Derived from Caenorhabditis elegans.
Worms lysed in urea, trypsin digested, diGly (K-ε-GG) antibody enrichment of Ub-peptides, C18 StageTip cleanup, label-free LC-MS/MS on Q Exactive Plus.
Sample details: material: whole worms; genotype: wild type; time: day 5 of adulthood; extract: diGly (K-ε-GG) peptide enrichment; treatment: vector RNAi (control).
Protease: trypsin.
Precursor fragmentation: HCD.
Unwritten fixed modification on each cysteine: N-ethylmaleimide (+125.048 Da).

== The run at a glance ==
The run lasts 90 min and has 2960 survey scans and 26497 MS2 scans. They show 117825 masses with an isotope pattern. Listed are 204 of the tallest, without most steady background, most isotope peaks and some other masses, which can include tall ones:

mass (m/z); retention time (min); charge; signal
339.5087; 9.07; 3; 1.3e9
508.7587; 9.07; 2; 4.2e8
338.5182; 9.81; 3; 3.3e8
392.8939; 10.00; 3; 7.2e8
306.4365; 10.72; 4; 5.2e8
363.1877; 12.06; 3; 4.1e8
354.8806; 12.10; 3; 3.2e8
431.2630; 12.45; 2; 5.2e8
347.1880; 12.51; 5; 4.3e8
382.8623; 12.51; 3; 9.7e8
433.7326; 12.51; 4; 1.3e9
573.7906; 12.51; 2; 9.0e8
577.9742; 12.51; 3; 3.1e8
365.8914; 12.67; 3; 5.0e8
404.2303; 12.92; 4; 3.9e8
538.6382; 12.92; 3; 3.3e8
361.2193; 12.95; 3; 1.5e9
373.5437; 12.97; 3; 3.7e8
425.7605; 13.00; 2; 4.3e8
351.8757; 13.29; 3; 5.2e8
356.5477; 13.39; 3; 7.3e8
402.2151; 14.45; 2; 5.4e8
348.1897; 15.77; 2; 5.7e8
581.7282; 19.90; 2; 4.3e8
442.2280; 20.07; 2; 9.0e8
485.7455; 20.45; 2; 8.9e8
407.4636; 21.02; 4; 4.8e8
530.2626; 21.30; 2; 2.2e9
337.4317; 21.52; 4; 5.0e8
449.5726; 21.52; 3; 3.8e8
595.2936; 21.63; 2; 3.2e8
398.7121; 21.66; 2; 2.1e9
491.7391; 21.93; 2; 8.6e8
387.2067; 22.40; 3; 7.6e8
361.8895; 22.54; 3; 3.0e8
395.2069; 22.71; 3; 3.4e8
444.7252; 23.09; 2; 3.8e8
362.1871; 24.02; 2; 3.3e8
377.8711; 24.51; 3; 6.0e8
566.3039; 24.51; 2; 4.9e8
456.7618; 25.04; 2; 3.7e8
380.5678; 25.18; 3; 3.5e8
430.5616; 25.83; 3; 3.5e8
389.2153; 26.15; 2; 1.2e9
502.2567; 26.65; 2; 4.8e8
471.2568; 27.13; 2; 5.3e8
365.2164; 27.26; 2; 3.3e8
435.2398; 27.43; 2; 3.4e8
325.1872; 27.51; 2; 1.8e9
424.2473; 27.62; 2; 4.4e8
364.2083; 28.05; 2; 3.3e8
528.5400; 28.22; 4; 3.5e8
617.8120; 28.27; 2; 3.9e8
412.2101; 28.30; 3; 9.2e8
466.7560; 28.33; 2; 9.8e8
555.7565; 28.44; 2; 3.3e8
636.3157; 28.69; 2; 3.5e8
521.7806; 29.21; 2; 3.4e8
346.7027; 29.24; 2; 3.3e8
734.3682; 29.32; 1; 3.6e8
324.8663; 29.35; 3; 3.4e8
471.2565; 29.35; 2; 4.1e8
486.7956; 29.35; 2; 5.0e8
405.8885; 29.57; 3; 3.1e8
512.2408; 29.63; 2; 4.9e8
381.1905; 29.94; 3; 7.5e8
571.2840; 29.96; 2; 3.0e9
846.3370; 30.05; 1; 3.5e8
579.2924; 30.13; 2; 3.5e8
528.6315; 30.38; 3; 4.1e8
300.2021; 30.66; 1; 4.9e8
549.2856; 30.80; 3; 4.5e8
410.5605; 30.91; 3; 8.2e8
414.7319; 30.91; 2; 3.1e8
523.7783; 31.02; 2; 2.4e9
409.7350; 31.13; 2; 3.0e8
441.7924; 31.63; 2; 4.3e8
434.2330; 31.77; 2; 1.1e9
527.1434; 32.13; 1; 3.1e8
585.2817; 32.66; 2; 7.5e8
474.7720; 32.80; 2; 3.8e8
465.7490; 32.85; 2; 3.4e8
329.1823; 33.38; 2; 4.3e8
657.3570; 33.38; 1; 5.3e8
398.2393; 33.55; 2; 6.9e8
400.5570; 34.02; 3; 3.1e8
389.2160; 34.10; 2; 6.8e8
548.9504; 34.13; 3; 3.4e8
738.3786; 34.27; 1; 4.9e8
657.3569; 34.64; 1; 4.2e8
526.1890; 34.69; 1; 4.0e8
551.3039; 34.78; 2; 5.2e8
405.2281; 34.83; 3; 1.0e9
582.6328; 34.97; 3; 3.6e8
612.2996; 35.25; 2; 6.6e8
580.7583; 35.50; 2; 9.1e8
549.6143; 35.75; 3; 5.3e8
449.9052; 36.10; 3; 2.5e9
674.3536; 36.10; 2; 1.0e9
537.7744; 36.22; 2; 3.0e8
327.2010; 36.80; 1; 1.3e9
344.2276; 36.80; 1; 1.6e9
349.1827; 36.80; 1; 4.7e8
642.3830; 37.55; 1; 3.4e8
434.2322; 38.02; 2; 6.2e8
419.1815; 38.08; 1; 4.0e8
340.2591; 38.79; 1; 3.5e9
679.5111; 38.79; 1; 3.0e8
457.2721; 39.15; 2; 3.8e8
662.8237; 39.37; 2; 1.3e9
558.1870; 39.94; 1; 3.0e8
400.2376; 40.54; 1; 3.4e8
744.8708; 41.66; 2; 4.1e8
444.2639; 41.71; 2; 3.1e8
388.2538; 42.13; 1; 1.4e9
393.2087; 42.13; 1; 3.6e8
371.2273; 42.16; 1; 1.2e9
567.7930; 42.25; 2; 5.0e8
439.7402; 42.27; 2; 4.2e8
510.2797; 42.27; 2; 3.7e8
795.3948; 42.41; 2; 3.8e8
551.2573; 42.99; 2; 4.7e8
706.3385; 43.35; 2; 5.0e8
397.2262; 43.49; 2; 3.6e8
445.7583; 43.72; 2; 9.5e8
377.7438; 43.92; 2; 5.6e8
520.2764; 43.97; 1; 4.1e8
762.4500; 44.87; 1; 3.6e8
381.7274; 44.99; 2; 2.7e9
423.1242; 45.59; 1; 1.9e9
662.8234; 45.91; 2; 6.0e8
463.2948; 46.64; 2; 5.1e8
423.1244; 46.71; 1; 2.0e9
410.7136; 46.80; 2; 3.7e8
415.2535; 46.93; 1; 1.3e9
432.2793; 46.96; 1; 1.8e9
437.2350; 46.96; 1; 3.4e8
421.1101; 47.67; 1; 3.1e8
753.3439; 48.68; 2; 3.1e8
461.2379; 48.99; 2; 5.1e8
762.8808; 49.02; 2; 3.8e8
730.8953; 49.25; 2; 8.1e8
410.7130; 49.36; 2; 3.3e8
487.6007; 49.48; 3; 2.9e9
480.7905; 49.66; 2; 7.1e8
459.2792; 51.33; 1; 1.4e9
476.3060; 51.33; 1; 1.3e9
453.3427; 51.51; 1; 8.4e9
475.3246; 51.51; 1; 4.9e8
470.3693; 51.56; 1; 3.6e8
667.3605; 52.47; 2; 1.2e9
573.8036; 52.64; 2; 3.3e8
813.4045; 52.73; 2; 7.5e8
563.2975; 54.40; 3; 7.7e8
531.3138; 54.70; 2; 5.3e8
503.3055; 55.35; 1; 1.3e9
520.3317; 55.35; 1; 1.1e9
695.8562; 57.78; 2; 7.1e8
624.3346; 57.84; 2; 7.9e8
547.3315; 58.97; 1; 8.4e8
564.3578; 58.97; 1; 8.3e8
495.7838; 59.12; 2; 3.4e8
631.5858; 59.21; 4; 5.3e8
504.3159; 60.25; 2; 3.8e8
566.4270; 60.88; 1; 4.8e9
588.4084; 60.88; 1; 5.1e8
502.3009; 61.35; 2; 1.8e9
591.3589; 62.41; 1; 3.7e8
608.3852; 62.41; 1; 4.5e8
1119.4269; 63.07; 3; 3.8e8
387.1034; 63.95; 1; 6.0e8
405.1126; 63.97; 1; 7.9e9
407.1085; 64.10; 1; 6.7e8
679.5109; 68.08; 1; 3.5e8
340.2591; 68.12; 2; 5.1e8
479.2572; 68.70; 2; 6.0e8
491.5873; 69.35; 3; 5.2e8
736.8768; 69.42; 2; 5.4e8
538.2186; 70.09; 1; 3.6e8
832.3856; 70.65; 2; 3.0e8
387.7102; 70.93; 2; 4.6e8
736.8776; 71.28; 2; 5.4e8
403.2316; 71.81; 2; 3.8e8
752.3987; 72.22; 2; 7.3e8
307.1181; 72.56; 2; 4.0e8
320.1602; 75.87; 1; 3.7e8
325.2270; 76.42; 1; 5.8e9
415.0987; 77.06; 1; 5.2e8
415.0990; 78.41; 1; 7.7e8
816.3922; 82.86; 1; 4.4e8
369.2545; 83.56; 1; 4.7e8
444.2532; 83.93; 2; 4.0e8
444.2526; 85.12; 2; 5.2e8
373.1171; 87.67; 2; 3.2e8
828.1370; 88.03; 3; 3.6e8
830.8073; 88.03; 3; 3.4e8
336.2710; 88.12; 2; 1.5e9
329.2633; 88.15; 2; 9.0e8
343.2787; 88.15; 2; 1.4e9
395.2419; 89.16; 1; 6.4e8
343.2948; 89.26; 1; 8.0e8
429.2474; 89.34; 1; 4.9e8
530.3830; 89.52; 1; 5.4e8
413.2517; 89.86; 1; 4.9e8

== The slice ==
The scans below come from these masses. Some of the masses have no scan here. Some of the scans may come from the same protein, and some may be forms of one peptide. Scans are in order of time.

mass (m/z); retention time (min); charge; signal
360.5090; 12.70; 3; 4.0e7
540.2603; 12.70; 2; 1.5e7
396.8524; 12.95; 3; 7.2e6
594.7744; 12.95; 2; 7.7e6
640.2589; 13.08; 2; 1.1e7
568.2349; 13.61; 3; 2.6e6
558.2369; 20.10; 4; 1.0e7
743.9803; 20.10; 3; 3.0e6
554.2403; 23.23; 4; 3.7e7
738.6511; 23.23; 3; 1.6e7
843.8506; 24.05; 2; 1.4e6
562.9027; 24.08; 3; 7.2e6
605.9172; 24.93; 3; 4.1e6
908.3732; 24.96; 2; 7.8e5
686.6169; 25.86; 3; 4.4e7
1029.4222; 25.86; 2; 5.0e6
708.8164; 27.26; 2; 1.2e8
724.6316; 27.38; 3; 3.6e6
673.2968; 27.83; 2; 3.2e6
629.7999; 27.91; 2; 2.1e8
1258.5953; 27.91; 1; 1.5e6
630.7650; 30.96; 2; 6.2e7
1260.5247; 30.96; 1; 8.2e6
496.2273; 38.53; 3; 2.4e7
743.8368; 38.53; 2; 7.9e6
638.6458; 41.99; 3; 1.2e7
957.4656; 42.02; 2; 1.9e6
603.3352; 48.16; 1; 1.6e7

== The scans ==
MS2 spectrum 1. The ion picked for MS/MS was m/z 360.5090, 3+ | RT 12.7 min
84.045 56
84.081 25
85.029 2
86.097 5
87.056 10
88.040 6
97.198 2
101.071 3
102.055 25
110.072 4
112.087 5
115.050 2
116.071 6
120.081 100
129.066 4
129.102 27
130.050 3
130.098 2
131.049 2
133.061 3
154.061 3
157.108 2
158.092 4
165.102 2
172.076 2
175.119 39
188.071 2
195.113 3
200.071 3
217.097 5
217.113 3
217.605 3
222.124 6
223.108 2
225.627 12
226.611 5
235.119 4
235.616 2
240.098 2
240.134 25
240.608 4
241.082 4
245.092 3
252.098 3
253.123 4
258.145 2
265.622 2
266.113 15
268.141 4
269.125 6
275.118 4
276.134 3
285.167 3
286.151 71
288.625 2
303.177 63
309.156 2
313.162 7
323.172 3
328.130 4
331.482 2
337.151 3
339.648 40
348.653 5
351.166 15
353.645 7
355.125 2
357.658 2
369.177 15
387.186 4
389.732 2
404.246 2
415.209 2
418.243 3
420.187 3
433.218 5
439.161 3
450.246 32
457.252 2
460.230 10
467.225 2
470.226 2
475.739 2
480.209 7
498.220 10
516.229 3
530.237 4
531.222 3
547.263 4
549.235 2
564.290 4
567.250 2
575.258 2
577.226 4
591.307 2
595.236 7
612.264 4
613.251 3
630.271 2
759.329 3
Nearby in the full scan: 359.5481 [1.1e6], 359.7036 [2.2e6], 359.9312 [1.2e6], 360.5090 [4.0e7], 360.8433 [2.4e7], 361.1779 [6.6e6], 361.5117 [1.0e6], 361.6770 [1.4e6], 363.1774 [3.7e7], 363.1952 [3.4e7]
Proposed sequence: EKEENFQR [99%]
Protein: Vitellogenin-6 (vit-6, P18948)
Peak labels:
Imm-F 120.081
y2-NH3 286.151
y2 303.177
Imm-E-H2O 84.045
y1 175.119
y3 450.246
Imm-K-NH3 84.081
a1 102.055
b2-H2O 240.134
b3-H2O 369.177
y3²⁺ 225.627
Imm-N 87.056
b4-H2O 498.220
y3-NH3 433.218
Imm-R-NH3 112.087
b5-H2O 612.264
y1-NH3 158.092
y4-NH3 547.263
y4 564.290
b3 387.186
b5-NH3 613.251
Imm-Q 101.071
y2-H2O 285.167
b6-H2O 759.329
y3-NH3²⁺ 217.113
b4 516.229
internal FQ 276.134
y1-H2O 157.108
y7-NH3²⁺ 467.225
y7²⁺ 475.739
b2 258.145
b5 630.271

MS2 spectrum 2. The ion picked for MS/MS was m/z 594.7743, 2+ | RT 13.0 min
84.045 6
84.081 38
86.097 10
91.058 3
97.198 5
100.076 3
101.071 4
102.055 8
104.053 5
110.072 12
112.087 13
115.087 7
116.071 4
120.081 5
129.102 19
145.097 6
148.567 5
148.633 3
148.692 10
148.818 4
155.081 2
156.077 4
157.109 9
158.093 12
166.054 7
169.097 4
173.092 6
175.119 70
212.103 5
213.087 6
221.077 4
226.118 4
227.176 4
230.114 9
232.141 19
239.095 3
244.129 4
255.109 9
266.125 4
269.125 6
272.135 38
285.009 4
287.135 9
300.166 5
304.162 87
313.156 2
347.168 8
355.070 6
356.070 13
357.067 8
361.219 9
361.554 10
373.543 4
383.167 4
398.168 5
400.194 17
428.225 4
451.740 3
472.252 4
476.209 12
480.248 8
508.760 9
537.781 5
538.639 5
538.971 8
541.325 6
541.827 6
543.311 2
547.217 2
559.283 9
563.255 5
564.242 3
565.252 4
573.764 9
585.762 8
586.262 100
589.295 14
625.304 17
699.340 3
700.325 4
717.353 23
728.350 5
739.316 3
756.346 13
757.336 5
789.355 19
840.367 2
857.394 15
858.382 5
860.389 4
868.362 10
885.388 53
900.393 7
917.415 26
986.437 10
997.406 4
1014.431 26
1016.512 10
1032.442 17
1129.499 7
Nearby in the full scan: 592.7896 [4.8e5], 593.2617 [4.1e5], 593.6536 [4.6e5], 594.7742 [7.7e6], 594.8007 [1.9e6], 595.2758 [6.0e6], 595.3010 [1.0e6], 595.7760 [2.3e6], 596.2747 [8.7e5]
Proposed sequence: RDQPQMEER [99%]
Protein: Vitellogenin-6 (vit-6, P18948)
Peak labels:
p-NH3²⁺ 586.262
y2 304.162
y1 175.119
b7 885.388
b2 272.135
y7 917.415
b8 1014.431
y6 789.355
y8 1032.442
b3 400.194
b5 625.304
a7 857.394
b6 756.346
Imm-R-NH3 112.087
y1-NH3 158.093
b7-NH3 868.362
a8 986.437
y2-NH3 287.135
b2-NH3 255.109
y1-H2O 157.109
Imm-E 102.055
y7-NH3 900.393
Imm-E-H2O 84.045
a6 728.350
Imm-M 104.053
b8-NH3 997.406
b3-NH3 383.167
internal QP 226.118
Imm-Q 101.071
b6-NH3 739.316
y4 564.242
b5²⁺ 313.156
y4-NH3 547.217

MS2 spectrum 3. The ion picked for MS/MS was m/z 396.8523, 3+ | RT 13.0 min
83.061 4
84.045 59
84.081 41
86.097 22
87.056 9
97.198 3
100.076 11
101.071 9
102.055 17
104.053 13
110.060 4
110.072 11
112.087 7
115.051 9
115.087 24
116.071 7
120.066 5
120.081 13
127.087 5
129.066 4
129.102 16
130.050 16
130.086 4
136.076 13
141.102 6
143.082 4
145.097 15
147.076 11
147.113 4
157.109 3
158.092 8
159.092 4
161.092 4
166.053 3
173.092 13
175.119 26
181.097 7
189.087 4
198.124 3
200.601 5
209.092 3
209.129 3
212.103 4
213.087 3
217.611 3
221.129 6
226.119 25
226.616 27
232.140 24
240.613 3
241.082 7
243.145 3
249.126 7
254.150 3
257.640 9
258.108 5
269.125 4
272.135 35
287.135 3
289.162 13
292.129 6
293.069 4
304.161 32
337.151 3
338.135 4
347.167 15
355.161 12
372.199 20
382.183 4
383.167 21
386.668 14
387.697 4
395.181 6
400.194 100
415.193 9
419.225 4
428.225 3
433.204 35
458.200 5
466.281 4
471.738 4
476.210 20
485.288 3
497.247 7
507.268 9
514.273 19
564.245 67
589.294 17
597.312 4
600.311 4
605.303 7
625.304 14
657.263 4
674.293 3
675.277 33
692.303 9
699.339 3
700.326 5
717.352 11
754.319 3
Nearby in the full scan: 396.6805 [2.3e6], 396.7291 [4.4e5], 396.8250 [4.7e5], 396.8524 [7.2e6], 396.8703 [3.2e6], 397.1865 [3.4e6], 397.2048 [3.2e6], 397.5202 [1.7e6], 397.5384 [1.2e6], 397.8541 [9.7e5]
Same neutral mass as scan 2, in a different charge state and at about the same time. Shared peaks include that scan's b2, b3, b5, y1, y2 and y4.
Proposed sequence: RDQPQMEER [99%]
Protein: Vitellogenin-6 (vit-6, P18948)
Peak labels:
b3 400.194
y4 564.245
Imm-E-H2O 84.045
b2 272.135
y3 433.204
y5-NH3 675.277
y2 304.161
y1 175.119
b3-NH3 383.167
a3 372.199
Imm-E 102.055
b5 625.304
y6-NH3²⁺ 386.668
Imm-M 104.053
Imm-Q 101.071
y5 692.303
y3-H2O 415.193
y1-NH3 158.092
b4 497.247
Imm-R-NH3 112.087
b4²⁺ 249.126
y6²⁺ 395.181
b3²⁺ 200.601
b3-H2O 382.183
a5 597.312
y2-NH3 287.135
y1-H2O 157.109
b4-NH3²⁺ 240.613
y5-H2O 674.293

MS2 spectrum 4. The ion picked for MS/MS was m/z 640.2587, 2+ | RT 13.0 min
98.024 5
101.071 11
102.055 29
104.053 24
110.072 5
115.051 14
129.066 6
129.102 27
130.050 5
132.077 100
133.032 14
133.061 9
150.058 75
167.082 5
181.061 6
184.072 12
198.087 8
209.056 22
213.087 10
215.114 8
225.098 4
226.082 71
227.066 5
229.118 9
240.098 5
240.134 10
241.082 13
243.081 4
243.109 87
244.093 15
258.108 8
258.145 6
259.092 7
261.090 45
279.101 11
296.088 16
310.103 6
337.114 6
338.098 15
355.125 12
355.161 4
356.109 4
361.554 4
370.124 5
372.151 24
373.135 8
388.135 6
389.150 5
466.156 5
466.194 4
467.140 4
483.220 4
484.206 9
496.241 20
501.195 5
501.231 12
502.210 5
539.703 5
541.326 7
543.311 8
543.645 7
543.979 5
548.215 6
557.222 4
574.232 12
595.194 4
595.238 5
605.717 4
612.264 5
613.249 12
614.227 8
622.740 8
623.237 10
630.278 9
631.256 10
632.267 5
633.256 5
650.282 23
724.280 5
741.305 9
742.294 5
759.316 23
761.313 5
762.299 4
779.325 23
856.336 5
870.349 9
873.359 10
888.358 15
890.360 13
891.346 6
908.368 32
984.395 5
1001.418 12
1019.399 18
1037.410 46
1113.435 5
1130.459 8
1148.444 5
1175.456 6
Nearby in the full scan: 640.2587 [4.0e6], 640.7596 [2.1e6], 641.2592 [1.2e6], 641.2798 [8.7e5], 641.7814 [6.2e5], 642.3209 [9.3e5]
Proposed sequence: NQEEEKDQEM [99%]
Protein: Vitellogenin-6 (vit-6, P18948)
Peak labels:
b2 243.109
y1 150.058
b2-NH3 226.082
y8 1037.410
y2-H2O 261.090
y7 908.368
Imm-E 102.055
Imm-M 104.053
b3 372.151
y5 650.282
y6 779.325
y8-H2O 1019.399
internal DQ 244.093
y7-H2O 890.360
internal EE-H2O 241.082
y9-H2O²⁺ 574.232
internal EKDQ 501.231
b8 1001.418
b3-NH3 355.125
Imm-Q 101.071
y2 279.101
b7 873.359
internal EK-H2O 240.134
p-H2O²⁺ 631.256
b6-NH3 741.305
internal DQE 373.135
a2 215.114
internal QE 258.108
b9 1130.459
internal EE 259.092
internal EEE 388.135
y7-NH3 891.346
internal EK 258.145
internal QE-H2O 240.098
b9-NH3 1113.435
y6-H2O 761.313
b4 501.195
y9-NH3 1148.444
b8-NH3 984.395
y3-H2O 389.150
y5-H2O 632.267
y5-NH3 633.256
b7-NH3 856.336
internal EEE-H2O 370.124
b9-NH3²⁺ 557.222
b2-H2O 225.098
y6-NH3 762.299

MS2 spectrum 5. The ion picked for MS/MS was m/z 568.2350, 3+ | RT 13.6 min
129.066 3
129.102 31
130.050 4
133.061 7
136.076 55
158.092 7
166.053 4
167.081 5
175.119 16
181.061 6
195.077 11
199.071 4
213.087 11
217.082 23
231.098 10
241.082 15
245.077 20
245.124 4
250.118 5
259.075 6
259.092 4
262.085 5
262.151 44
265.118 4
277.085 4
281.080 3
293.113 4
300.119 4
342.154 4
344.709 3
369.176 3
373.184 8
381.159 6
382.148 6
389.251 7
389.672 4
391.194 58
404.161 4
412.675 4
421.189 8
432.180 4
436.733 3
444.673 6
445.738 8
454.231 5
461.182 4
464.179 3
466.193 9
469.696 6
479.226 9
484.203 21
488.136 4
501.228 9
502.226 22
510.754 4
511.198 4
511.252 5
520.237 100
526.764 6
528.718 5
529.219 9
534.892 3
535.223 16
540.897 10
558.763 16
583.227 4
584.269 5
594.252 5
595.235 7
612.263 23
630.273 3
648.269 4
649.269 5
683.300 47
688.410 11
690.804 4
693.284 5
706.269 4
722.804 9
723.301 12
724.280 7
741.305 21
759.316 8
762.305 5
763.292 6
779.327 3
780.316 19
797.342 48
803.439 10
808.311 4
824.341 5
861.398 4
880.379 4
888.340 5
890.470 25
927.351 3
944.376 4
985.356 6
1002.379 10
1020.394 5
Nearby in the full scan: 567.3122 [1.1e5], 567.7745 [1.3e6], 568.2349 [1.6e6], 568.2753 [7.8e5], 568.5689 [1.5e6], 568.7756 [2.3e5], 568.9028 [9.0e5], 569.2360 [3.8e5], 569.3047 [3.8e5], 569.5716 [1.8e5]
Proposed sequence: EEKDQEM[+15.9949]NYEESR [99%]
Protein: Vitellogenin-6 (vit-6, P18948)
Peak labels:
y4 520.237
y3 391.194
Imm-Y 136.076
y6 797.342
y5 683.300
y2 262.151
b5-H2O 612.263
internal ES 217.082
y4-H2O 502.226
b6-H2O 741.305
b4-H2O 484.203
y6-NH3 780.316
y1 175.119
b2-H2O 241.082
y11²⁺ 13C 723.301
a2 231.098
b8-H2O 1002.379
internal EKDQ 501.228
y11²⁺ 722.804
y3-H2O 373.184
b6 759.316
y1-NH3 158.092
b7-H2O²⁺ 444.673
internal EM[+15.9949]-H2O 259.075
b7-H2O 888.340
internal M[+15.9949]N 262.085
b8 1020.394
y2-NH3 245.124
b2 259.092
y7 944.376
internal ES-H2O 199.071
y7-CH4SO 880.379
y5²⁺ 342.154
b9-H2O²⁺ 583.227
internal EM[+15.9949] 277.085
internal YE 293.113
y11-CH4SO²⁺ 690.804
internal YE-CO 265.118
b5 630.273
y6-H2O 779.327
y7-NH3 927.351
b3-H2O 369.176
y7-NH3²⁺ 464.179

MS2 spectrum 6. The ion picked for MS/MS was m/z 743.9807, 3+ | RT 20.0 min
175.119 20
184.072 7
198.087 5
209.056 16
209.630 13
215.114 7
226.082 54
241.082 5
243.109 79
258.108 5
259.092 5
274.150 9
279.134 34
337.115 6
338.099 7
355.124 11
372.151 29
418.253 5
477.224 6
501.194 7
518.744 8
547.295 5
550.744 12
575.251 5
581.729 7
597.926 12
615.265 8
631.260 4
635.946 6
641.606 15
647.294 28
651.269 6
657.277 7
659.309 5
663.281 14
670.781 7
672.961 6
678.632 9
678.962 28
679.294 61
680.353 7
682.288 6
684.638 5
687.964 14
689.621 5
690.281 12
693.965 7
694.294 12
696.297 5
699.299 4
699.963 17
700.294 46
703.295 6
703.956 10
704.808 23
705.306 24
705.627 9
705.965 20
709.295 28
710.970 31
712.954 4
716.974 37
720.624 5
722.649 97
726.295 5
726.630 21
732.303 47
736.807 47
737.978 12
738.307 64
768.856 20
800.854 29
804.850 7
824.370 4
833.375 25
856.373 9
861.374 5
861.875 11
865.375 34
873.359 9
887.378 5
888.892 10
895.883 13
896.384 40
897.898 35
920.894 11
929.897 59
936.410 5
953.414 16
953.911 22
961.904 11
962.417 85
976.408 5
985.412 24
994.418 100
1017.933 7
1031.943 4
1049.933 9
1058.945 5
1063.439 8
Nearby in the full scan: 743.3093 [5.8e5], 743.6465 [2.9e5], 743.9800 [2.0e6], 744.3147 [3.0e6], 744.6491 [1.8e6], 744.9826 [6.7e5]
Compared with scan 4, this peptide measures about 950.42 Da heavier. The peaks in common include that scan's b2, b3, b4 and b7.
Proposed sequence: NQEEEKDQEM[+15.9949]NYEESRR [99%]
Protein: Vitellogenin-6 (vit-6, P18948)
Peak labels:
y15²⁺ 994.418
p-CH4SO³⁺ 722.649
y15-CH4SO²⁺ 962.417
b2 243.109
p-NH3³⁺ 738.307
y10²⁺ 679.294
y14²⁺ 929.897
b2-NH3 226.082
y11²⁺ 736.807
y14-CH4SO²⁺ 897.898
y13²⁺ 865.375
b3 372.151
y12²⁺ 800.854
y10-CH4SO²⁺ 647.294
y13-CH4SO²⁺ 833.375
y15-H2O²⁺ 985.412
y11-CH4SO²⁺ 13C 705.306
y11-CH4SO²⁺ 704.808
y12-CH4SO²⁺ 768.856
y1 175.119
y16³⁺ 705.965
y15³⁺ 663.281
y3²⁺ 209.630
y8²⁺ 550.744
p-H2O³⁺ 737.978
y14-H2O²⁺ 920.894
b3-NH3 355.124
b7 873.359
y16-NH3²⁺ 1049.933
y13-H2O²⁺ 856.373
y4²⁺ 274.150
y9²⁺ 615.265
y8-CH4SO²⁺ 518.744
b4 501.194
y10-NH3²⁺ 670.781
a2 215.114
y7²⁺ 477.224
y5-NH3 659.309
y3 418.253
internal EE-H2O 241.082
internal EE 259.092
internal QE 258.108
y7-NH3 936.410
y4 547.295

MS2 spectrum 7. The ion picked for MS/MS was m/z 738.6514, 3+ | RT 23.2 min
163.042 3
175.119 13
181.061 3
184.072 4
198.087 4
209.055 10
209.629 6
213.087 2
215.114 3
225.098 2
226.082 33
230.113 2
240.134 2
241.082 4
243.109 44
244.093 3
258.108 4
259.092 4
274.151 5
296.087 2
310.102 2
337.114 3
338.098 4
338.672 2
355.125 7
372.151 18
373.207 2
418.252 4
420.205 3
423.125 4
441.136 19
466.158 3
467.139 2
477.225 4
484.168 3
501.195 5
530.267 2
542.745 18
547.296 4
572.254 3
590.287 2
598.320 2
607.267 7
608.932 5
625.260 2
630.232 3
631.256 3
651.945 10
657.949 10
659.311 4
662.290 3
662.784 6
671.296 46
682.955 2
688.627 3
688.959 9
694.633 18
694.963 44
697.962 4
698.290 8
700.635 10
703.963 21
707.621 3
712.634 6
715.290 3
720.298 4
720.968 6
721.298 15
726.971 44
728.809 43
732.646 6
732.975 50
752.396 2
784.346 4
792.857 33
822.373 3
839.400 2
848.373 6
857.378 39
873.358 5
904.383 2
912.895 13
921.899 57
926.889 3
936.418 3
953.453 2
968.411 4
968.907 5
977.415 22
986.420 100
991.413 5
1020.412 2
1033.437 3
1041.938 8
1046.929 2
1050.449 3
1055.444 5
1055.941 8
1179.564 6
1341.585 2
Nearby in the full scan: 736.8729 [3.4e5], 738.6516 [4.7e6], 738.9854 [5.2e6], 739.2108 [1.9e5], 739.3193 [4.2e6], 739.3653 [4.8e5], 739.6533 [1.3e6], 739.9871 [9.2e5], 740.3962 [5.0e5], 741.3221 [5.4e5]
Relative to scan 6, this peptide measures about 15.99 Da lighter. The peaks in common include scan 6's b4, b7, y1, y3, y3²⁺, y4, y4²⁺ and y7²⁺. Shifted by that mass, divided by the ion's charge: that scan's y8²⁺ to 542.745, y9²⁺ to 607.267, y10²⁺ to 671.296, y11²⁺ to 728.809, y12²⁺ to 792.857.
Proposed sequence: NQEEEKDQEMNYEESRR [99%]
Protein: Vitellogenin-6 (vit-6, P18948)
Peak labels:
y15²⁺ 986.420
y14²⁺ 921.899
p-NH3³⁺ 732.975
y10²⁺ 671.296
b2 243.109
y11²⁺ 728.809
y13²⁺ 857.378
y12²⁺ 792.857
b2-NH3 226.082
y15-H2O²⁺ 977.415
y8²⁺ 542.745
b3 372.151
y14-H2O²⁺ 912.895
y1 175.119
y16³⁺ 700.635
y15³⁺ 657.949
y16-NH3²⁺ 1041.938
b3-NH3 355.125
y9²⁺ 607.267
y10-NH3²⁺ 662.784
p-H2O³⁺ 732.646
y3²⁺ 209.629
y13-H2O²⁺ 848.373
y4²⁺ 274.151
b7 873.358
b4 501.195
y3 418.252
internal EE-H2O 241.082
y7²⁺ 477.225
y11-NH3²⁺ 720.298
y12-NH3²⁺ 784.346
internal QE 258.108
y5-NH3 659.311
y4 547.296
internal EE 259.092
a2 215.114
internal DQ 244.093
y10-H2O²⁺ 662.290
y16²⁺ 1050.449
y7-NH3 936.418
y6²⁺ 420.205
y6-NH3 822.373
b10²⁺ 631.256
b5 630.232
b4-NH3 484.168
y4-NH3 530.267
y5²⁺ 338.672
internal QE-CO 230.113
b2-H2O 225.098
b16²⁺ 1020.412
y10 1341.585
y6 839.400

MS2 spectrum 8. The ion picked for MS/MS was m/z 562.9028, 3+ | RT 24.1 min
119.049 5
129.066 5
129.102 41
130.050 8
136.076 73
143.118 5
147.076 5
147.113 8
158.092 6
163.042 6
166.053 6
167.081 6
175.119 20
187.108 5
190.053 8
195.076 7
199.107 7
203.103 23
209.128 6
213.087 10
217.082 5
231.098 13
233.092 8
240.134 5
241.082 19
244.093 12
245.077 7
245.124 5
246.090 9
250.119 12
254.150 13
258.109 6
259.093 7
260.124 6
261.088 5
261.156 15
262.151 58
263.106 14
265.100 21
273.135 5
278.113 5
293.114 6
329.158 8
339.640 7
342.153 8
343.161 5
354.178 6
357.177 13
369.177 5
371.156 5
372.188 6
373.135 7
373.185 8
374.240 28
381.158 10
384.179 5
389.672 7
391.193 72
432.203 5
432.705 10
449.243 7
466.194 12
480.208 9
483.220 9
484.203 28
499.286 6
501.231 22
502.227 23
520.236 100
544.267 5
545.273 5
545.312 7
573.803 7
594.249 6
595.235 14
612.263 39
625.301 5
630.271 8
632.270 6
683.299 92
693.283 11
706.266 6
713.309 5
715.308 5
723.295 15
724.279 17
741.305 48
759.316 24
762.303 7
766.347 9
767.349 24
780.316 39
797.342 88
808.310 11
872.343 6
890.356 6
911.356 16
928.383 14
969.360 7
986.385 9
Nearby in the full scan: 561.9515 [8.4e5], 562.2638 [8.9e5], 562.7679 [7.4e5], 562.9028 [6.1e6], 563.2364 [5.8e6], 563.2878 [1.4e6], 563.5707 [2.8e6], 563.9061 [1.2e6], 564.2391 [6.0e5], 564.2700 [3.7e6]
Against scan 5, the neutral mass is about 16.00 Da lighter. Shared peaks include that scan's b6, y1, y2, y3, y4, y5, y5²⁺ and y6. Shifted by that mass: scan 5's y7 to 928.383.
Proposed sequence: EEKDQEMNYEESR [99%]
Protein: Vitellogenin-6 (vit-6, P18948)
Peak labels:
y4 520.236
y5 683.299
y6 797.342
Imm-Y 136.076
y3 391.193
y2 262.151
b6-H2O 741.305
y6-NH3 780.316
b5-H2O 612.263
b4-H2O 484.203
b6 759.316
y4-H2O 502.227
internal EKDQ 501.231
y1 175.119
b2-H2O 241.082
y7-NH3 911.356
y7 928.383
a2 231.098
internal NY-CO 250.119
internal DQ 244.093
internal MN 246.090
b8-H2O 986.385
y5²⁺ 342.153
b5 630.271
y3-H2O 373.185
internal DQE 373.135
b2 259.093
internal YE 293.114
b7-H2O 872.343
internal KDQ 372.188
y1-NH3 158.092
internal QE 258.109
b7 890.356
b3-H2O 369.177
internal EM 261.088
internal ES 217.082
y2-NH3 245.124
b6-H2O²⁺ 371.156
internal NY 278.113

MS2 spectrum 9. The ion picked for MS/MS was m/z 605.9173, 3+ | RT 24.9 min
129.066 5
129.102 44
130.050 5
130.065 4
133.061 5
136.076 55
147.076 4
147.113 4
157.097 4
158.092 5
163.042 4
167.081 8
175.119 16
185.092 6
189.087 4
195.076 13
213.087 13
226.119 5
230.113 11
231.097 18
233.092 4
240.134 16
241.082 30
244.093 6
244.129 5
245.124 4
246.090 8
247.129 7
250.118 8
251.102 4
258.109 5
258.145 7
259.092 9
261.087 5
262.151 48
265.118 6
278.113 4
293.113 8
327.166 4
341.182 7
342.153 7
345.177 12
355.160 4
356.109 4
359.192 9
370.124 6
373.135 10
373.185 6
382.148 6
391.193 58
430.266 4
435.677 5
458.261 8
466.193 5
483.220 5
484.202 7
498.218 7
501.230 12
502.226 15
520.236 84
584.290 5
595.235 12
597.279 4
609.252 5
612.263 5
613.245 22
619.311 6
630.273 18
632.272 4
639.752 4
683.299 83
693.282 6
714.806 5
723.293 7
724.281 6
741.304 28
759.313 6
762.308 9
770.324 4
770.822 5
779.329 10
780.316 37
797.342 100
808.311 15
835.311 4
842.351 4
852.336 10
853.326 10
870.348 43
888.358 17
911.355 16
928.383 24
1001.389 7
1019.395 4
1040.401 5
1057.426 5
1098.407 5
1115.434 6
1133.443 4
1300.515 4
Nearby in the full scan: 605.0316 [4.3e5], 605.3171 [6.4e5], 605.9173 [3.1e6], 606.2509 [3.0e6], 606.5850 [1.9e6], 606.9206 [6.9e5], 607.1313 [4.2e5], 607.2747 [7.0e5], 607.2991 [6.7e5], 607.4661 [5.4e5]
Relative to scan 8, the neutral mass is about 129.04 Da heavier. Shared peaks include that scan's y1, y2, y3, y4, y5, y5²⁺, y6 and y7. Shifted by that mass: that scan's b5 to 759.313 (b6 here), b6 to 888.358 (b7 here), b7 to 1019.395 (b8 here).
Proposed sequence: EEEKDQEMNYEESR [99%]
Protein: Vitellogenin-6 (vit-6, P18948)
Peak labels:
y6 797.342
y4 520.236
y5 683.299
y3 391.193
Imm-Y 136.076
y2 262.151
b7-H2O 870.348
y6-NH3 780.316
b2-H2O 241.082
b6-H2O 741.304
y7 928.383
b5-H2O 613.245
a2 231.097
b7 888.358
y1 175.119
internal EK-H2O 240.134
y7-NH3 911.355
y4-H2O 502.226
internal EKDQ 501.230
internal QE-CO 230.113
internal DQE 373.135
y12²⁺ 779.329
b2 259.092
internal MN 246.090
internal YE 293.113
internal NY-CO 250.118
internal EK 258.145
b4-H2O 498.218
y5²⁺ 342.153
b8-H2O 1001.389
b6 759.313
internal DQ 244.093
b9-H2O 1115.434
y3-H2O 373.185
internal YE-CO 265.118
b3-H2O 370.124
y8 1057.426
b7-H2O²⁺ 435.677
y8-NH3 1040.401
internal KD 244.129
y12-H2O²⁺ 13C 770.822
y11²⁺ 714.806
internal QE 258.109
y1-NH3 158.092
y12-H2O²⁺ 770.324
b9 1133.443
b8 1019.395
internal NY 278.113
b10-H2O²⁺ 639.752
y2-NH3 245.124
y10 1300.515

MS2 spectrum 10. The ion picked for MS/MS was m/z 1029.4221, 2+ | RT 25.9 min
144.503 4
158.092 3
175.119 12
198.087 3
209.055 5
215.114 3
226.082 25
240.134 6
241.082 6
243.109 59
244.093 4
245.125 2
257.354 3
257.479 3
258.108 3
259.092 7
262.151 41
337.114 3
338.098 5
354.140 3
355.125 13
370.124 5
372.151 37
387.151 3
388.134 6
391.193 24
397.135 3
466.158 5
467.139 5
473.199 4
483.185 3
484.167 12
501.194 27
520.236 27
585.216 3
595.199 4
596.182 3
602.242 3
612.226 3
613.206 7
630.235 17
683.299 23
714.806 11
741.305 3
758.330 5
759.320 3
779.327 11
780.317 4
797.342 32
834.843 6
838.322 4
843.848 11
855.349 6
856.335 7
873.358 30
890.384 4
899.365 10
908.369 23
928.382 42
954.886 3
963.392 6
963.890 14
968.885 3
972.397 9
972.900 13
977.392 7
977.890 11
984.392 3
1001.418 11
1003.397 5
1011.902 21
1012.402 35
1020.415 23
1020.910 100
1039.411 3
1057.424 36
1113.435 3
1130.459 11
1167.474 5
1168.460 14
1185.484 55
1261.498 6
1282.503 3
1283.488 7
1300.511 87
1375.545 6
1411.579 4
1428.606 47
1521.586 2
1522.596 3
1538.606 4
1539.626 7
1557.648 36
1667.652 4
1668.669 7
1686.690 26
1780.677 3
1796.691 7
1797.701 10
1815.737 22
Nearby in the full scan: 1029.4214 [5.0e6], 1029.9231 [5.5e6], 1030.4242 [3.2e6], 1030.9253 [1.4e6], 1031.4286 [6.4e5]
Against scan 7, the neutral mass is about 156.10 Da lighter. Shared peaks include scan 7's b2, b3, b4, b5, b7 and y1. Moved by the same mass, divided by the ion's charge: that scan's y3 to 262.151 (y2 here), y4 to 391.193 (y3 here), y6 to 683.299 (y5 here), y10 to 1185.484 (y9 here), y12²⁺ to 714.806 (y11²⁺ here).
Proposed sequence: NQEEEKDQEMNYEESR [99%]
Protein: Vitellogenin-6 (vit-6, P18948)
Peak labels:
p-NH3²⁺ 1020.910
y10 1300.511
b2 243.109
y9 1185.484
y11 1428.606
y7 928.382
y2 262.151
b3 372.151
y8 1057.424
y12 1557.648
y6 797.342
b7 873.358
b4 501.194
y4 520.236
y13 1686.690
b2-NH3 226.082
y3 391.193
y14²⁺ 908.369
p-H2O²⁺ 1020.415
y5 683.299
y14 1815.737
b5 630.235
y9-NH3 1168.460
y15-NH3²⁺ 963.890
b3-NH3 355.125
y15²⁺ 13C 972.900
y1 175.119
b4-NH3 484.167
y13²⁺ 843.848
y11²⁺ 714.806
b8 1001.418
y12²⁺ 779.327
b9 1130.459
b14 13C 1797.701
y14-H2O²⁺ 899.365
y15²⁺ 972.397
y13-H2O 1668.669
y10-NH3 1283.488
y12-H2O 1539.626
b14 1796.691
internal EE 259.092
b5-NH3 613.206
b7-NH3 856.335
internal EEE 388.134
b7-H2O 855.349
y15-H2O²⁺ 963.392
y13-H2O²⁺ 834.843
internal EE-H2O 241.082
b10 1261.498
b11 1375.545
y9-H2O 1167.474
internal EEE-H2O 370.124
b6 758.330
y11-NH3 1411.579
b12 1538.606
b13 1667.652
y6-NH3 780.317
a4 473.199
internal DQ 244.093
b9-NH3 1113.435
b6-NH3 741.305
internal QE 258.108
b8-NH3 984.392
y8-H2O 1039.411
b3-H2O 354.140
y1-NH3 158.092
b12-NH3 13C 1522.596
b4-H2O 483.185
a5 602.242
a2 215.114
b5-H2O 612.226
internal QEE 387.151
y10-H2O 1282.503
b12-NH3 1521.586
y2-NH3 245.125

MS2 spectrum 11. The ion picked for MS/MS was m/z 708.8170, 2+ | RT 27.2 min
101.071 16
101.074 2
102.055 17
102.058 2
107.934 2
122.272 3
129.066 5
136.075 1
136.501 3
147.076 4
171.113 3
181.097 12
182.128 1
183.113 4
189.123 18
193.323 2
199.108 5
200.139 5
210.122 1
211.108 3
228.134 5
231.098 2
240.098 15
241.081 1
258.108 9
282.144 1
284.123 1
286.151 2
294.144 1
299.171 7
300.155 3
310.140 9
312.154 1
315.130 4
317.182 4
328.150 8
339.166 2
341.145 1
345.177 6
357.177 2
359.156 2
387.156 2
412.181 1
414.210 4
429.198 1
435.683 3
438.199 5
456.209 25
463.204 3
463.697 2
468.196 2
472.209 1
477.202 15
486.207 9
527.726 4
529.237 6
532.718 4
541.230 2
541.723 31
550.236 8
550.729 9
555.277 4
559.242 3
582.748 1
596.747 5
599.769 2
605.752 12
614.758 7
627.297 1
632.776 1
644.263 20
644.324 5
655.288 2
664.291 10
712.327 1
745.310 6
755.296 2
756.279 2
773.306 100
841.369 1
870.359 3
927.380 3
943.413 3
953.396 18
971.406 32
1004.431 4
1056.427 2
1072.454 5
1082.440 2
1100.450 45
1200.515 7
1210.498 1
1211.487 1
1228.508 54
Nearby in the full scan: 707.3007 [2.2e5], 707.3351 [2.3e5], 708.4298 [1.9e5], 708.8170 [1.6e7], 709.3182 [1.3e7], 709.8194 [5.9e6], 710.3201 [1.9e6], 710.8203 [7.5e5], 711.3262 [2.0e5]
Proposed sequence: REQDDEPTEQVA [99%]
Protein: Vitellogenin-6 (vit-6, P18948)
Peak labels:
b6 773.306
b10 1228.508
b9 1100.450
b8 971.406
b9-H2O²⁺ 541.723
internal PTEQ 456.209
b5 644.263
b8-H2O 953.396
y2 189.123
Imm-E 102.055
Imm-Q 101.071
b8-H2O²⁺ 477.202
internal EQ-H2O 240.098
b10-H2O²⁺ 605.752
internal PT-H2O 181.097
b11²⁺ 664.291
internal EQ 258.108
internal EPT-H2O 310.140
b8²⁺ 486.207
b9²⁺ 550.729
internal EPT 328.150
y3-H2O 299.171
a10 1200.515
b10²⁺ 614.758
a6 745.310
b4 529.237
a9 1072.454
internal PT 199.108
internal QV-CO 200.139
internal QV 228.134
y6 644.324
internal PTEQV 555.277
b3 414.210
y3 317.182
y2-H2O 171.113
b7²⁺ 435.683
y3-NH3 300.155
b7 870.359
a8 943.413
internal TE 231.098
b9-H2O 1082.440
b11-H2O²⁺ 655.288
internal TEQ 359.156
b6²⁺ 387.156
b6-NH3 756.279
b6-H2O 755.296
internal EQV-H2O 339.166
b2 286.151
internal EQV 357.177
b10-NH3 1211.487
internal TEQ-H2O 341.145
b10-H2O 1210.498
y6-NH3 627.297
y4-NH3 429.198

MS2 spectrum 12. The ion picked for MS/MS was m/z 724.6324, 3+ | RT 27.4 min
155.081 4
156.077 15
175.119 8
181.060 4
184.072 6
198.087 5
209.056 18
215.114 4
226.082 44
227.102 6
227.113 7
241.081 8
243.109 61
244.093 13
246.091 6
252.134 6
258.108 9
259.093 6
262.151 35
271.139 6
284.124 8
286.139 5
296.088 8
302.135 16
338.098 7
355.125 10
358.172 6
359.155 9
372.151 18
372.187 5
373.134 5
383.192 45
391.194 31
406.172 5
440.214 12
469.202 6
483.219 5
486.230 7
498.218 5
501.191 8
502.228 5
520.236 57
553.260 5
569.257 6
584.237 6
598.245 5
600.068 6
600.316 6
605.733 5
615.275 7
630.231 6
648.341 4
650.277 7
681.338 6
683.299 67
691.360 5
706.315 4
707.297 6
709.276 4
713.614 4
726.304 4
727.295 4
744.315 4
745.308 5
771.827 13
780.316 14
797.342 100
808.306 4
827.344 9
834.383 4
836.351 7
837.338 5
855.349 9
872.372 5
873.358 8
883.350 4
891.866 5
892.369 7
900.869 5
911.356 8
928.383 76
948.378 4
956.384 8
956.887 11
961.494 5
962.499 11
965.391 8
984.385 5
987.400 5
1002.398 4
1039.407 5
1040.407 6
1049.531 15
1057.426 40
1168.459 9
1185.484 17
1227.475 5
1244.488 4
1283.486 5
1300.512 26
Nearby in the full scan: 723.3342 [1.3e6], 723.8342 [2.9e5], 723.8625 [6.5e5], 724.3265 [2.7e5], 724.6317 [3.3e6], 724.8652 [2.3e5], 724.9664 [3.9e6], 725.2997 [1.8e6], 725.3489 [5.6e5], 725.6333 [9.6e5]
Relative to scan 10, this peptide measures about 114.05 Da heavier. Recurring here: that scan's y3, y4, y5, y6, y7, y8, y9 and y10. Moved by the same mass, divided by the ion's charge: that scan's b6 to 872.372, b7 to 987.400, y11²⁺ to 771.827, y12²⁺ to 836.351, y13²⁺ to 900.869.
Proposed sequence: NQEEEK[+114.0429]DQEMNYEESR [99%]
Protein: Vitellogenin-6 (vit-6, P18948)
Peak labels:
y6 797.342
y7 928.383
y5 683.299
b2 243.109
y4 520.236
b2-NH3 226.082
y8 1057.426
y2 262.151
y3 391.194
y10 1300.512
b3 372.151
y9 1185.484
y6-NH3 780.316
internal DQ 244.093
y11²⁺ 771.827
y14-NH3²⁺ 956.887
b3-NH3 355.125
b6-NH3 855.349
y9-NH3 1168.459
internal QE 258.108
y12-H2O²⁺ 827.344
y1 175.119
internal EE-H2O 241.081
y7-NH3 911.356
y14²⁺ 965.391
b4 501.191
y14-H2O²⁺ 956.384
internal K[+114.0429]DQ 486.230
y13-H2O²⁺ 13C 892.369
internal EK[+114.0429]DQ 615.275
y12²⁺ 836.351
b5 630.231
internal EE 259.093
y9-H2O²⁺ 584.237
y8-NH3 1040.407
internal K[+114.0429]D 358.172
internal MN 246.091
internal EK[+114.0429] 372.187
y8-H2O 1039.407
y13²⁺ 900.869
b7 987.400
b9-NH3 1227.475
internal DQE 373.134
y4-H2O 502.228
b6 872.372
y10-NH3 1283.486
y13-H2O²⁺ 891.866
a2 215.114

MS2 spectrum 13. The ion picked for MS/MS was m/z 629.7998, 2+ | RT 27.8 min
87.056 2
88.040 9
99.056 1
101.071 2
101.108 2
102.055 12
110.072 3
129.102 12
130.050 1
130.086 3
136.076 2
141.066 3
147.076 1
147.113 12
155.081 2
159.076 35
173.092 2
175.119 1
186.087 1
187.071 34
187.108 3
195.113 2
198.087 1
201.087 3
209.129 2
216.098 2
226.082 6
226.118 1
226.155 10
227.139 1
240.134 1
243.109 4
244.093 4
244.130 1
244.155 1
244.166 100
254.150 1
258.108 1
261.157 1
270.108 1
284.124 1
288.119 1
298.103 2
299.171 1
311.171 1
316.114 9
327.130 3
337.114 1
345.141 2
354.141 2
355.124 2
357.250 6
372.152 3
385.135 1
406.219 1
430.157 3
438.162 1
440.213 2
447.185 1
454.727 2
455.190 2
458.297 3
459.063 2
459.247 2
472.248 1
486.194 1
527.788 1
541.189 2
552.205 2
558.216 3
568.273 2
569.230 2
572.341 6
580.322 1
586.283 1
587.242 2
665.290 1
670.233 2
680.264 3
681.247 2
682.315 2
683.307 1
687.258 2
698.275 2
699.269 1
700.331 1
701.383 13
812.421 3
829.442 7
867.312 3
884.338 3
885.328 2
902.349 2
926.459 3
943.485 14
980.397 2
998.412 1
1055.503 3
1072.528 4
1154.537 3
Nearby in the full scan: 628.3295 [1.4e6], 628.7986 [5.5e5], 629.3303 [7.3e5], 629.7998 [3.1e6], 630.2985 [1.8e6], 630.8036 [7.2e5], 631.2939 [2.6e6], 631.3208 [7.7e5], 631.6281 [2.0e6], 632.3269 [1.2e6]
Proposed sequence: DAENQENTIPK [99%]
Protein: Vitellogenin-6 (vit-6, P18948)
Peak labels:
y2 244.166
a2 159.076
b2 187.071
y8 943.485
y6 701.383
y1 147.113
Imm-E 102.055
y1-H2O 129.102
y2-H2O 226.155
a1 88.040
b3 316.114
y7 829.442
y5 572.341
internal EN-H2O 226.082
y3 357.250
internal EN 244.093
internal NQ 243.109
y9 1072.528
internal ENQ 372.152
b4 430.157
y1-NH3 130.086
y8-NH3 926.459
b8-H2O 884.338
b5 558.216
y4 458.297
y7-NH3 812.421
internal AE 201.087
y9-NH3 1055.503
internal ENT-H2O 327.130
Imm-Q 101.071
b8-NH3 885.328
internal ENQ-H2O 354.141
internal AE-CO 173.092
b6-NH3 670.233
b5-NH3 541.189
internal ENT 345.141
Imm-K 101.108
b3-H2O 298.103
b6 687.258
b8 902.349
internal NT 216.098
Imm-N 87.056
y7-H2O²⁺ 406.219
a3 288.119
y8²⁺ 472.248
internal NQEN 486.194
y2-NH3 227.139
b9-NH3 998.412
internal QE 258.108
internal NT-H2O 198.087

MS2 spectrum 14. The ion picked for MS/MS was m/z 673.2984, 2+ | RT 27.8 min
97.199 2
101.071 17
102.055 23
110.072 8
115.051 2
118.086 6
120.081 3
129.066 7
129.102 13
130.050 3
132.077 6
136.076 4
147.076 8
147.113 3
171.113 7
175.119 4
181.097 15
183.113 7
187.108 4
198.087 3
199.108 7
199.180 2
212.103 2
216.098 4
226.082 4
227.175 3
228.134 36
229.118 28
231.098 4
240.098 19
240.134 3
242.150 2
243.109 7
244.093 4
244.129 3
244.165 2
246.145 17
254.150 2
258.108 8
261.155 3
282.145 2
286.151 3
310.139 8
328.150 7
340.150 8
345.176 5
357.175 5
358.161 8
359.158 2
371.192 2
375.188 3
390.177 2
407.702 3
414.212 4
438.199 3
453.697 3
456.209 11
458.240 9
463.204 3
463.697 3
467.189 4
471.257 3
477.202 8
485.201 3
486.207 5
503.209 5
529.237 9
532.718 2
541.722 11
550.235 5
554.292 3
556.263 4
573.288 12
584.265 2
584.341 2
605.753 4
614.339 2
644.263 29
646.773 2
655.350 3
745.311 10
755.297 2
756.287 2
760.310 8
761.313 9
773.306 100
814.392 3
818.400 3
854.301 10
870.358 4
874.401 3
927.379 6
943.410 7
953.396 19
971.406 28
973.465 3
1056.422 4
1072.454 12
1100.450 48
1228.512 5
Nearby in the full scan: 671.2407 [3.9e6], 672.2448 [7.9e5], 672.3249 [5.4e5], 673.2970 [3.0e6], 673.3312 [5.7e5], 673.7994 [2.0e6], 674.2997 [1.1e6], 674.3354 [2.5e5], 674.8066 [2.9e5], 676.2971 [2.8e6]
Relative to scan 11, the neutral mass is about 71.04 Da lighter. Shared peaks include that scan's b4, b5, b6, b7, b8, b8²⁺, b9 and b10. Moved by the same mass: scan 11's y2 to 118.086 (y1 here), y3 to 246.145 (y2 here), y6 to 573.288 (y5 here).
Proposed sequence: REQDDEPTEQV [99%]
Protein: Vitellogenin-6 (vit-6, P18948)
Peak labels:
b6 773.306
b9 1100.450
y2-H2O 228.134
b5 644.263
y2-NH3 229.118
b8 971.406
Imm-E 102.055
b8-H2O 953.396
internal EQ-H2O 240.098
y2 246.145
Imm-Q 101.071
internal PT-H2O 181.097
y5 573.288
a9 1072.454
internal PTEQ 456.209
b9-H2O²⁺ 541.722
a6 745.311
b4 529.237
internal EPT-H2O 310.139
y3-NH3 358.161
b8-H2O²⁺ 477.202
internal EQ 258.108
internal PT-CO 171.113
internal EPT 328.150
internal PT 199.108
a8 943.410
y1 118.086
b10 1228.512
b8²⁺ 486.207
y3-H2O 357.175
internal TE 231.098
internal QD 244.093
b10-H2O²⁺ 605.753
internal QD-CO 216.098
y5-NH3 556.263
b7 870.358
b3 414.212
b2 286.151
y3 375.188
internal TEQ 359.158
b6-H2O 755.297

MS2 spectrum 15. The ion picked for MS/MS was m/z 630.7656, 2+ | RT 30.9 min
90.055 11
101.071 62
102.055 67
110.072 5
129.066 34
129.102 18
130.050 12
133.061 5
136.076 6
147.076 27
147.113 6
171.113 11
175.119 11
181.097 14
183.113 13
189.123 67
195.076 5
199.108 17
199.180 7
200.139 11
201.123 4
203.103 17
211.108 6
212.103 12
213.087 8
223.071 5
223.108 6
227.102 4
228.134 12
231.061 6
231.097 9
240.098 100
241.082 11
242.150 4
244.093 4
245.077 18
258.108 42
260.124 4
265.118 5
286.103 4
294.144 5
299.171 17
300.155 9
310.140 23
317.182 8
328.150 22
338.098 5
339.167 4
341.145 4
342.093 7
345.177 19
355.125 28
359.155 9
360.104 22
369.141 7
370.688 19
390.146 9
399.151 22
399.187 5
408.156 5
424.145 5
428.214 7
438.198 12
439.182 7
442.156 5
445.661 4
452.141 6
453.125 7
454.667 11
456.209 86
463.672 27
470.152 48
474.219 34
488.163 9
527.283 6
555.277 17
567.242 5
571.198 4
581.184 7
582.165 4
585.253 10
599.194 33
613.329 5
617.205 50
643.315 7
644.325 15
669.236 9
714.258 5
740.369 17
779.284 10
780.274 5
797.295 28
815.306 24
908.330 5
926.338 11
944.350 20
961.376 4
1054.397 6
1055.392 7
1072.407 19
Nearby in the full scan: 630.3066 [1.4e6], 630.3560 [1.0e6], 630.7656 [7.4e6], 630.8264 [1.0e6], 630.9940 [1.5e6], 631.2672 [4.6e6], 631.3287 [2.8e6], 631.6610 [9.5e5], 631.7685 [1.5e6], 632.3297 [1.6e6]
Against scan 11, this peptide measures about 156.10 Da lighter. Shared peaks include scan 11's y2, y3 and y6. Shifted by that mass: scan 11's b3 to 258.108 (b2 here), b5 to 488.163 (b4 here), b6 to 617.205 (b5 here), b7 to 714.258 (b6 here), b8 to 815.306 (b7 here).
Proposed sequence: EQDDEPTEQVA [99%]
Protein: Vitellogenin-6 (vit-6, P18948)
Peak labels:
b2-H2O 240.098
internal PTEQ 456.209
y2 189.123
a1 102.055
Imm-Q 101.071
b5 617.205
b4-H2O 470.152
b2 258.108
b5-H2O 599.194
b3-H2O 355.125
b7-H2O 797.295
b7 815.306
internal EPT-H2O 310.140
internal EPT 328.150
internal DDE 360.104
b8 944.350
b9 1072.407
internal DE 245.077
internal PTEQV 555.277
internal TE-CO 203.103
internal PT 199.108
y3-H2O 299.171
y6 644.325
internal PT-H2O 181.097
internal QV 228.134
internal QV-CO 200.139
y1 90.055
b2-NH3 241.082
b8-H2O 926.338
y2-H2O 171.113
b4 488.163
internal TE 231.097
y3-NH3 300.155
internal TEQ 359.155
internal TE-H2O 213.087
y3 317.182
y4-H2O 428.214
b9-H2O 13C 1055.392
internal DDE-H2O 342.093
internal DD 231.061
b9-H2O 1054.397
b6 714.258
internal QD 244.093
internal EP 227.102
internal TEQ-H2O 341.145

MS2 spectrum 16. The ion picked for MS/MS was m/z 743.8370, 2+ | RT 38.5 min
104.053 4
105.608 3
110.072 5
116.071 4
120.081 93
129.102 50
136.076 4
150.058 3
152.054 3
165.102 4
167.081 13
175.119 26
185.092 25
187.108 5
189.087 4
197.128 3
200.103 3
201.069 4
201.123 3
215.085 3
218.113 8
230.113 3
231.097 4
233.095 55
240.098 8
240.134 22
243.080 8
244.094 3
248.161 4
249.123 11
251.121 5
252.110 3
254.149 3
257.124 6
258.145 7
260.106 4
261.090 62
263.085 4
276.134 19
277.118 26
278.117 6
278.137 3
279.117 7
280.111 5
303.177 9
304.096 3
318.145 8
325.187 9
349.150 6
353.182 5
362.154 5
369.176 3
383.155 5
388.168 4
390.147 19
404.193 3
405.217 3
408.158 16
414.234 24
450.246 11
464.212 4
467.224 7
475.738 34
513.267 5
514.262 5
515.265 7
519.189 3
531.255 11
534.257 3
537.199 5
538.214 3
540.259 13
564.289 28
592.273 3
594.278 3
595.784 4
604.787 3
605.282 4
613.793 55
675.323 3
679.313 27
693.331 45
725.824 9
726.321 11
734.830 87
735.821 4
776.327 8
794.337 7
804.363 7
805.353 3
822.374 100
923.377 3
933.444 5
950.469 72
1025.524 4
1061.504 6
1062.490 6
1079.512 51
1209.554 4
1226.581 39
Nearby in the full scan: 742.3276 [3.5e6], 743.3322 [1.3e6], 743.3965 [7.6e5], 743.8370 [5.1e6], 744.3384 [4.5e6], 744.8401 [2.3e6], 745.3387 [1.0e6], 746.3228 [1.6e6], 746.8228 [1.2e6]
Against scan 1, this peptide measures about 407.15 Da heavier. Shared peaks include scan 1's y1, y2, y3, y4 and y7²⁺. Shifted by that mass: scan 1's b3 to 794.337 (b6 here), b4 to 923.377 (b7 here).
Proposed sequence: EMFEKEENFQR [99%]
Protein: Vitellogenin-6 (vit-6, P18948)
Peak labels:
y6 822.374
Imm-F 120.081
p-H2O²⁺ 734.830
y7 950.469
b2 261.090
a2 233.095
y9²⁺ 613.793
y8 1079.512
y5 693.331
y9 1226.581
y7²⁺ 475.738
y4 564.289
y10²⁺ 679.313
internal FE 277.118
y1 175.119
internal EK-H2O 240.134
internal FQ 276.134
b3-H2O 390.147
b3 408.158
y8²⁺ 540.259
internal FE-CO 249.123
y8-H2O²⁺ 531.255
y3 450.246
y2 303.177
b2-H2O 243.080
b6-H2O 776.327
b6 794.337
y6-H2O 804.363
y7-NH3²⁺ 467.224
internal MF 279.117
internal EK 258.145
y8-H2O 1061.504
y8-NH3 1062.490
internal MF-CO 251.121
b4 537.199
y7-NH3 933.444
y9-NH3²⁺ 605.282
y9-NH3 1209.554
Imm-M 104.053
b7 923.377
internal FEKE 534.257
y5-H2O 675.323
y9-H2O²⁺ 604.787
y6-NH3 805.353
b4-H2O 519.189
internal EN 244.094
internal FEK 405.217

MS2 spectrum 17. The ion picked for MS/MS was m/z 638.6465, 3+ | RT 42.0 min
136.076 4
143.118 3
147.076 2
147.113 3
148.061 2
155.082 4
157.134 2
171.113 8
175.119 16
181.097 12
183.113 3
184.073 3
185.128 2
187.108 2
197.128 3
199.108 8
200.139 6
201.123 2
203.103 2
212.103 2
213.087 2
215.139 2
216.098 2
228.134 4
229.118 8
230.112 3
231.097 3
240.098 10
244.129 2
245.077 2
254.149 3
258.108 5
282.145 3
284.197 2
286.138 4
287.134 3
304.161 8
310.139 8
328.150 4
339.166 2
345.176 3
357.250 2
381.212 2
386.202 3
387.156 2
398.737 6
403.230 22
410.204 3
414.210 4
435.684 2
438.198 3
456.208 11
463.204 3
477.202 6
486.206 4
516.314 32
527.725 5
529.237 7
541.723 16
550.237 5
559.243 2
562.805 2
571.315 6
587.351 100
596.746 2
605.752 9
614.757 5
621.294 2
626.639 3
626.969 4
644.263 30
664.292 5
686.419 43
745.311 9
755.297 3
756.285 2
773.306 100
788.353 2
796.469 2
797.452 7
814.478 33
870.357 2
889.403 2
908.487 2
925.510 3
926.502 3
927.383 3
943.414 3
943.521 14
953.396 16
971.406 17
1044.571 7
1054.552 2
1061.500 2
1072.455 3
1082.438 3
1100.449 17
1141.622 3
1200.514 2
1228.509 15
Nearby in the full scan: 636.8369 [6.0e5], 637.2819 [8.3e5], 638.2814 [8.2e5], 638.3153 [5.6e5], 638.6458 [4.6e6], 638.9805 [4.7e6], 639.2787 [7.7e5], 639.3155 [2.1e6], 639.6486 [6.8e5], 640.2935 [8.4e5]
Relative to scan 11, the neutral mass is about 497.30 Da heavier. The peaks in common include that scan's b7, b7²⁺, b8, b8²⁺, b9, b10, b10²⁺ and b11²⁺. Shifted by that mass: scan 11's y2 to 686.419 (y6 here), y3 to 814.478 (y7 here), y6 to 1141.622 (y10 here).
Proposed sequence: REQDDEPTEQVAIVER [99%]
Protein: Vitellogenin-6 (vit-6, P18948)
Peak labels:
y5 587.351
b6 773.306
y6 686.419
y7 814.478
y4 516.314
b5 644.263
y3 403.230
b9 1100.449
b8 971.406
b9-H2O²⁺ 541.723
y1 175.119
b8-H2O 953.396
b10 1228.509
y8 943.521
internal PT-H2O 181.097
internal PTEQ 456.208
internal EQ-H2O 240.098
a6 745.311
b10-H2O²⁺ 605.752
internal VE 229.118
y2 304.161
internal PT 199.108
internal VA 171.113
internal EPT-H2O 310.139
b4 529.237
y9 1044.571
y7-NH3 797.452
y10²⁺ 571.315
internal QV-CO 200.139
y7-H2O²⁺ 398.737
b8-H2O²⁺ 477.202
internal EQ 258.108
b10²⁺ 614.757
b11²⁺ 664.292
internal EPT 328.150
b8²⁺ 486.206
b3 414.210
internal QV 228.134
y10 1141.622
a8 943.414
y3-NH3 386.202
y2-NH3 287.134
b9-H2O 1082.438
b6-H2O 755.297
y8-NH3 926.502
a9 1072.455
y8-H2O 925.510
internal VA-CO 143.118
internal EQ-CO 230.112
internal TE 231.097
a10 1200.514
internal TE-H2O 213.087
internal VE-CO 201.123
internal DE 245.077
b7²⁺ 435.684
internal VAI 284.197
y10-NH3²⁺ 562.805
internal AI 185.128
internal AI-CO 157.134
internal TE-CO 203.103
b6-NH3 756.285
b6²⁺ 387.156
y7-H2O 796.469
b7 870.357

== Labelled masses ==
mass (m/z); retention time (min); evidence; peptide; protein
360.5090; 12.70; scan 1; EKEENFQR; vit-6
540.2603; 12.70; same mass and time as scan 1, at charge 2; EKEENFQR; vit-6
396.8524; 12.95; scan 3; RDQPQMEER; vit-6
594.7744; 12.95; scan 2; RDQPQMEER; vit-6
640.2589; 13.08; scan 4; NQEEEKDQEM; vit-6
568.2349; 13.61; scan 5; EEKDQEM[+15.9949]NYEESR; vit-6
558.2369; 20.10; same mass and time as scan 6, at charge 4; NQEEEKDQEM[+15.9949]NYEESRR; vit-6
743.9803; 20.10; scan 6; NQEEEKDQEM[+15.9949]NYEESRR; vit-6
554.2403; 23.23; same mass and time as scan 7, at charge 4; NQEEEKDQEMNYEESRR; vit-6
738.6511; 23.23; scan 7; NQEEEKDQEMNYEESRR; vit-6
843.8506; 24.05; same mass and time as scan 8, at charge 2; EEKDQEMNYEESR; vit-6
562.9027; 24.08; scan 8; EEKDQEMNYEESR; vit-6
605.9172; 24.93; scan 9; EEEKDQEMNYEESR; vit-6
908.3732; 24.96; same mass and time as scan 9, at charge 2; EEEKDQEMNYEESR; vit-6
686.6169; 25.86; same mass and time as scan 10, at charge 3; NQEEEKDQEMNYEESR; vit-6
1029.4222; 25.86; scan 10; NQEEEKDQEMNYEESR; vit-6
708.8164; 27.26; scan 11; REQDDEPTEQVA; vit-6
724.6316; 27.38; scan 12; NQEEEK[+114.0429]DQEMNYEESR; vit-6
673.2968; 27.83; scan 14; REQDDEPTEQV; vit-6
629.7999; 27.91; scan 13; DAENQENTIPK; vit-6
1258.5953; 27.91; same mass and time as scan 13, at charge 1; DAENQENTIPK; vit-6
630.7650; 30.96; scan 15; EQDDEPTEQVA; vit-6
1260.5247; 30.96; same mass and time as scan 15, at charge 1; EQDDEPTEQVA; vit-6
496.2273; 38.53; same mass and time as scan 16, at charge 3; EMFEKEENFQR; vit-6
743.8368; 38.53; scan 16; EMFEKEENFQR; vit-6
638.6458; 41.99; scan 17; REQDDEPTEQVAIVER; vit-6
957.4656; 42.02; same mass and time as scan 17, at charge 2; REQDDEPTEQVAIVER; vit-6
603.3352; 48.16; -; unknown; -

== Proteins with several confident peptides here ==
- Scans 1, 2, 3, 4, 5, 6, 7, 8, 9, 10, 11, 12, 13, 14, 15, 16 and 17: 13 peptides of Vitellogenin-6 (vit-6, P18948). These scans cover residues 1492-1502, 1519-1529, 1533-1564 and 1628-1636 of its 1651 residues.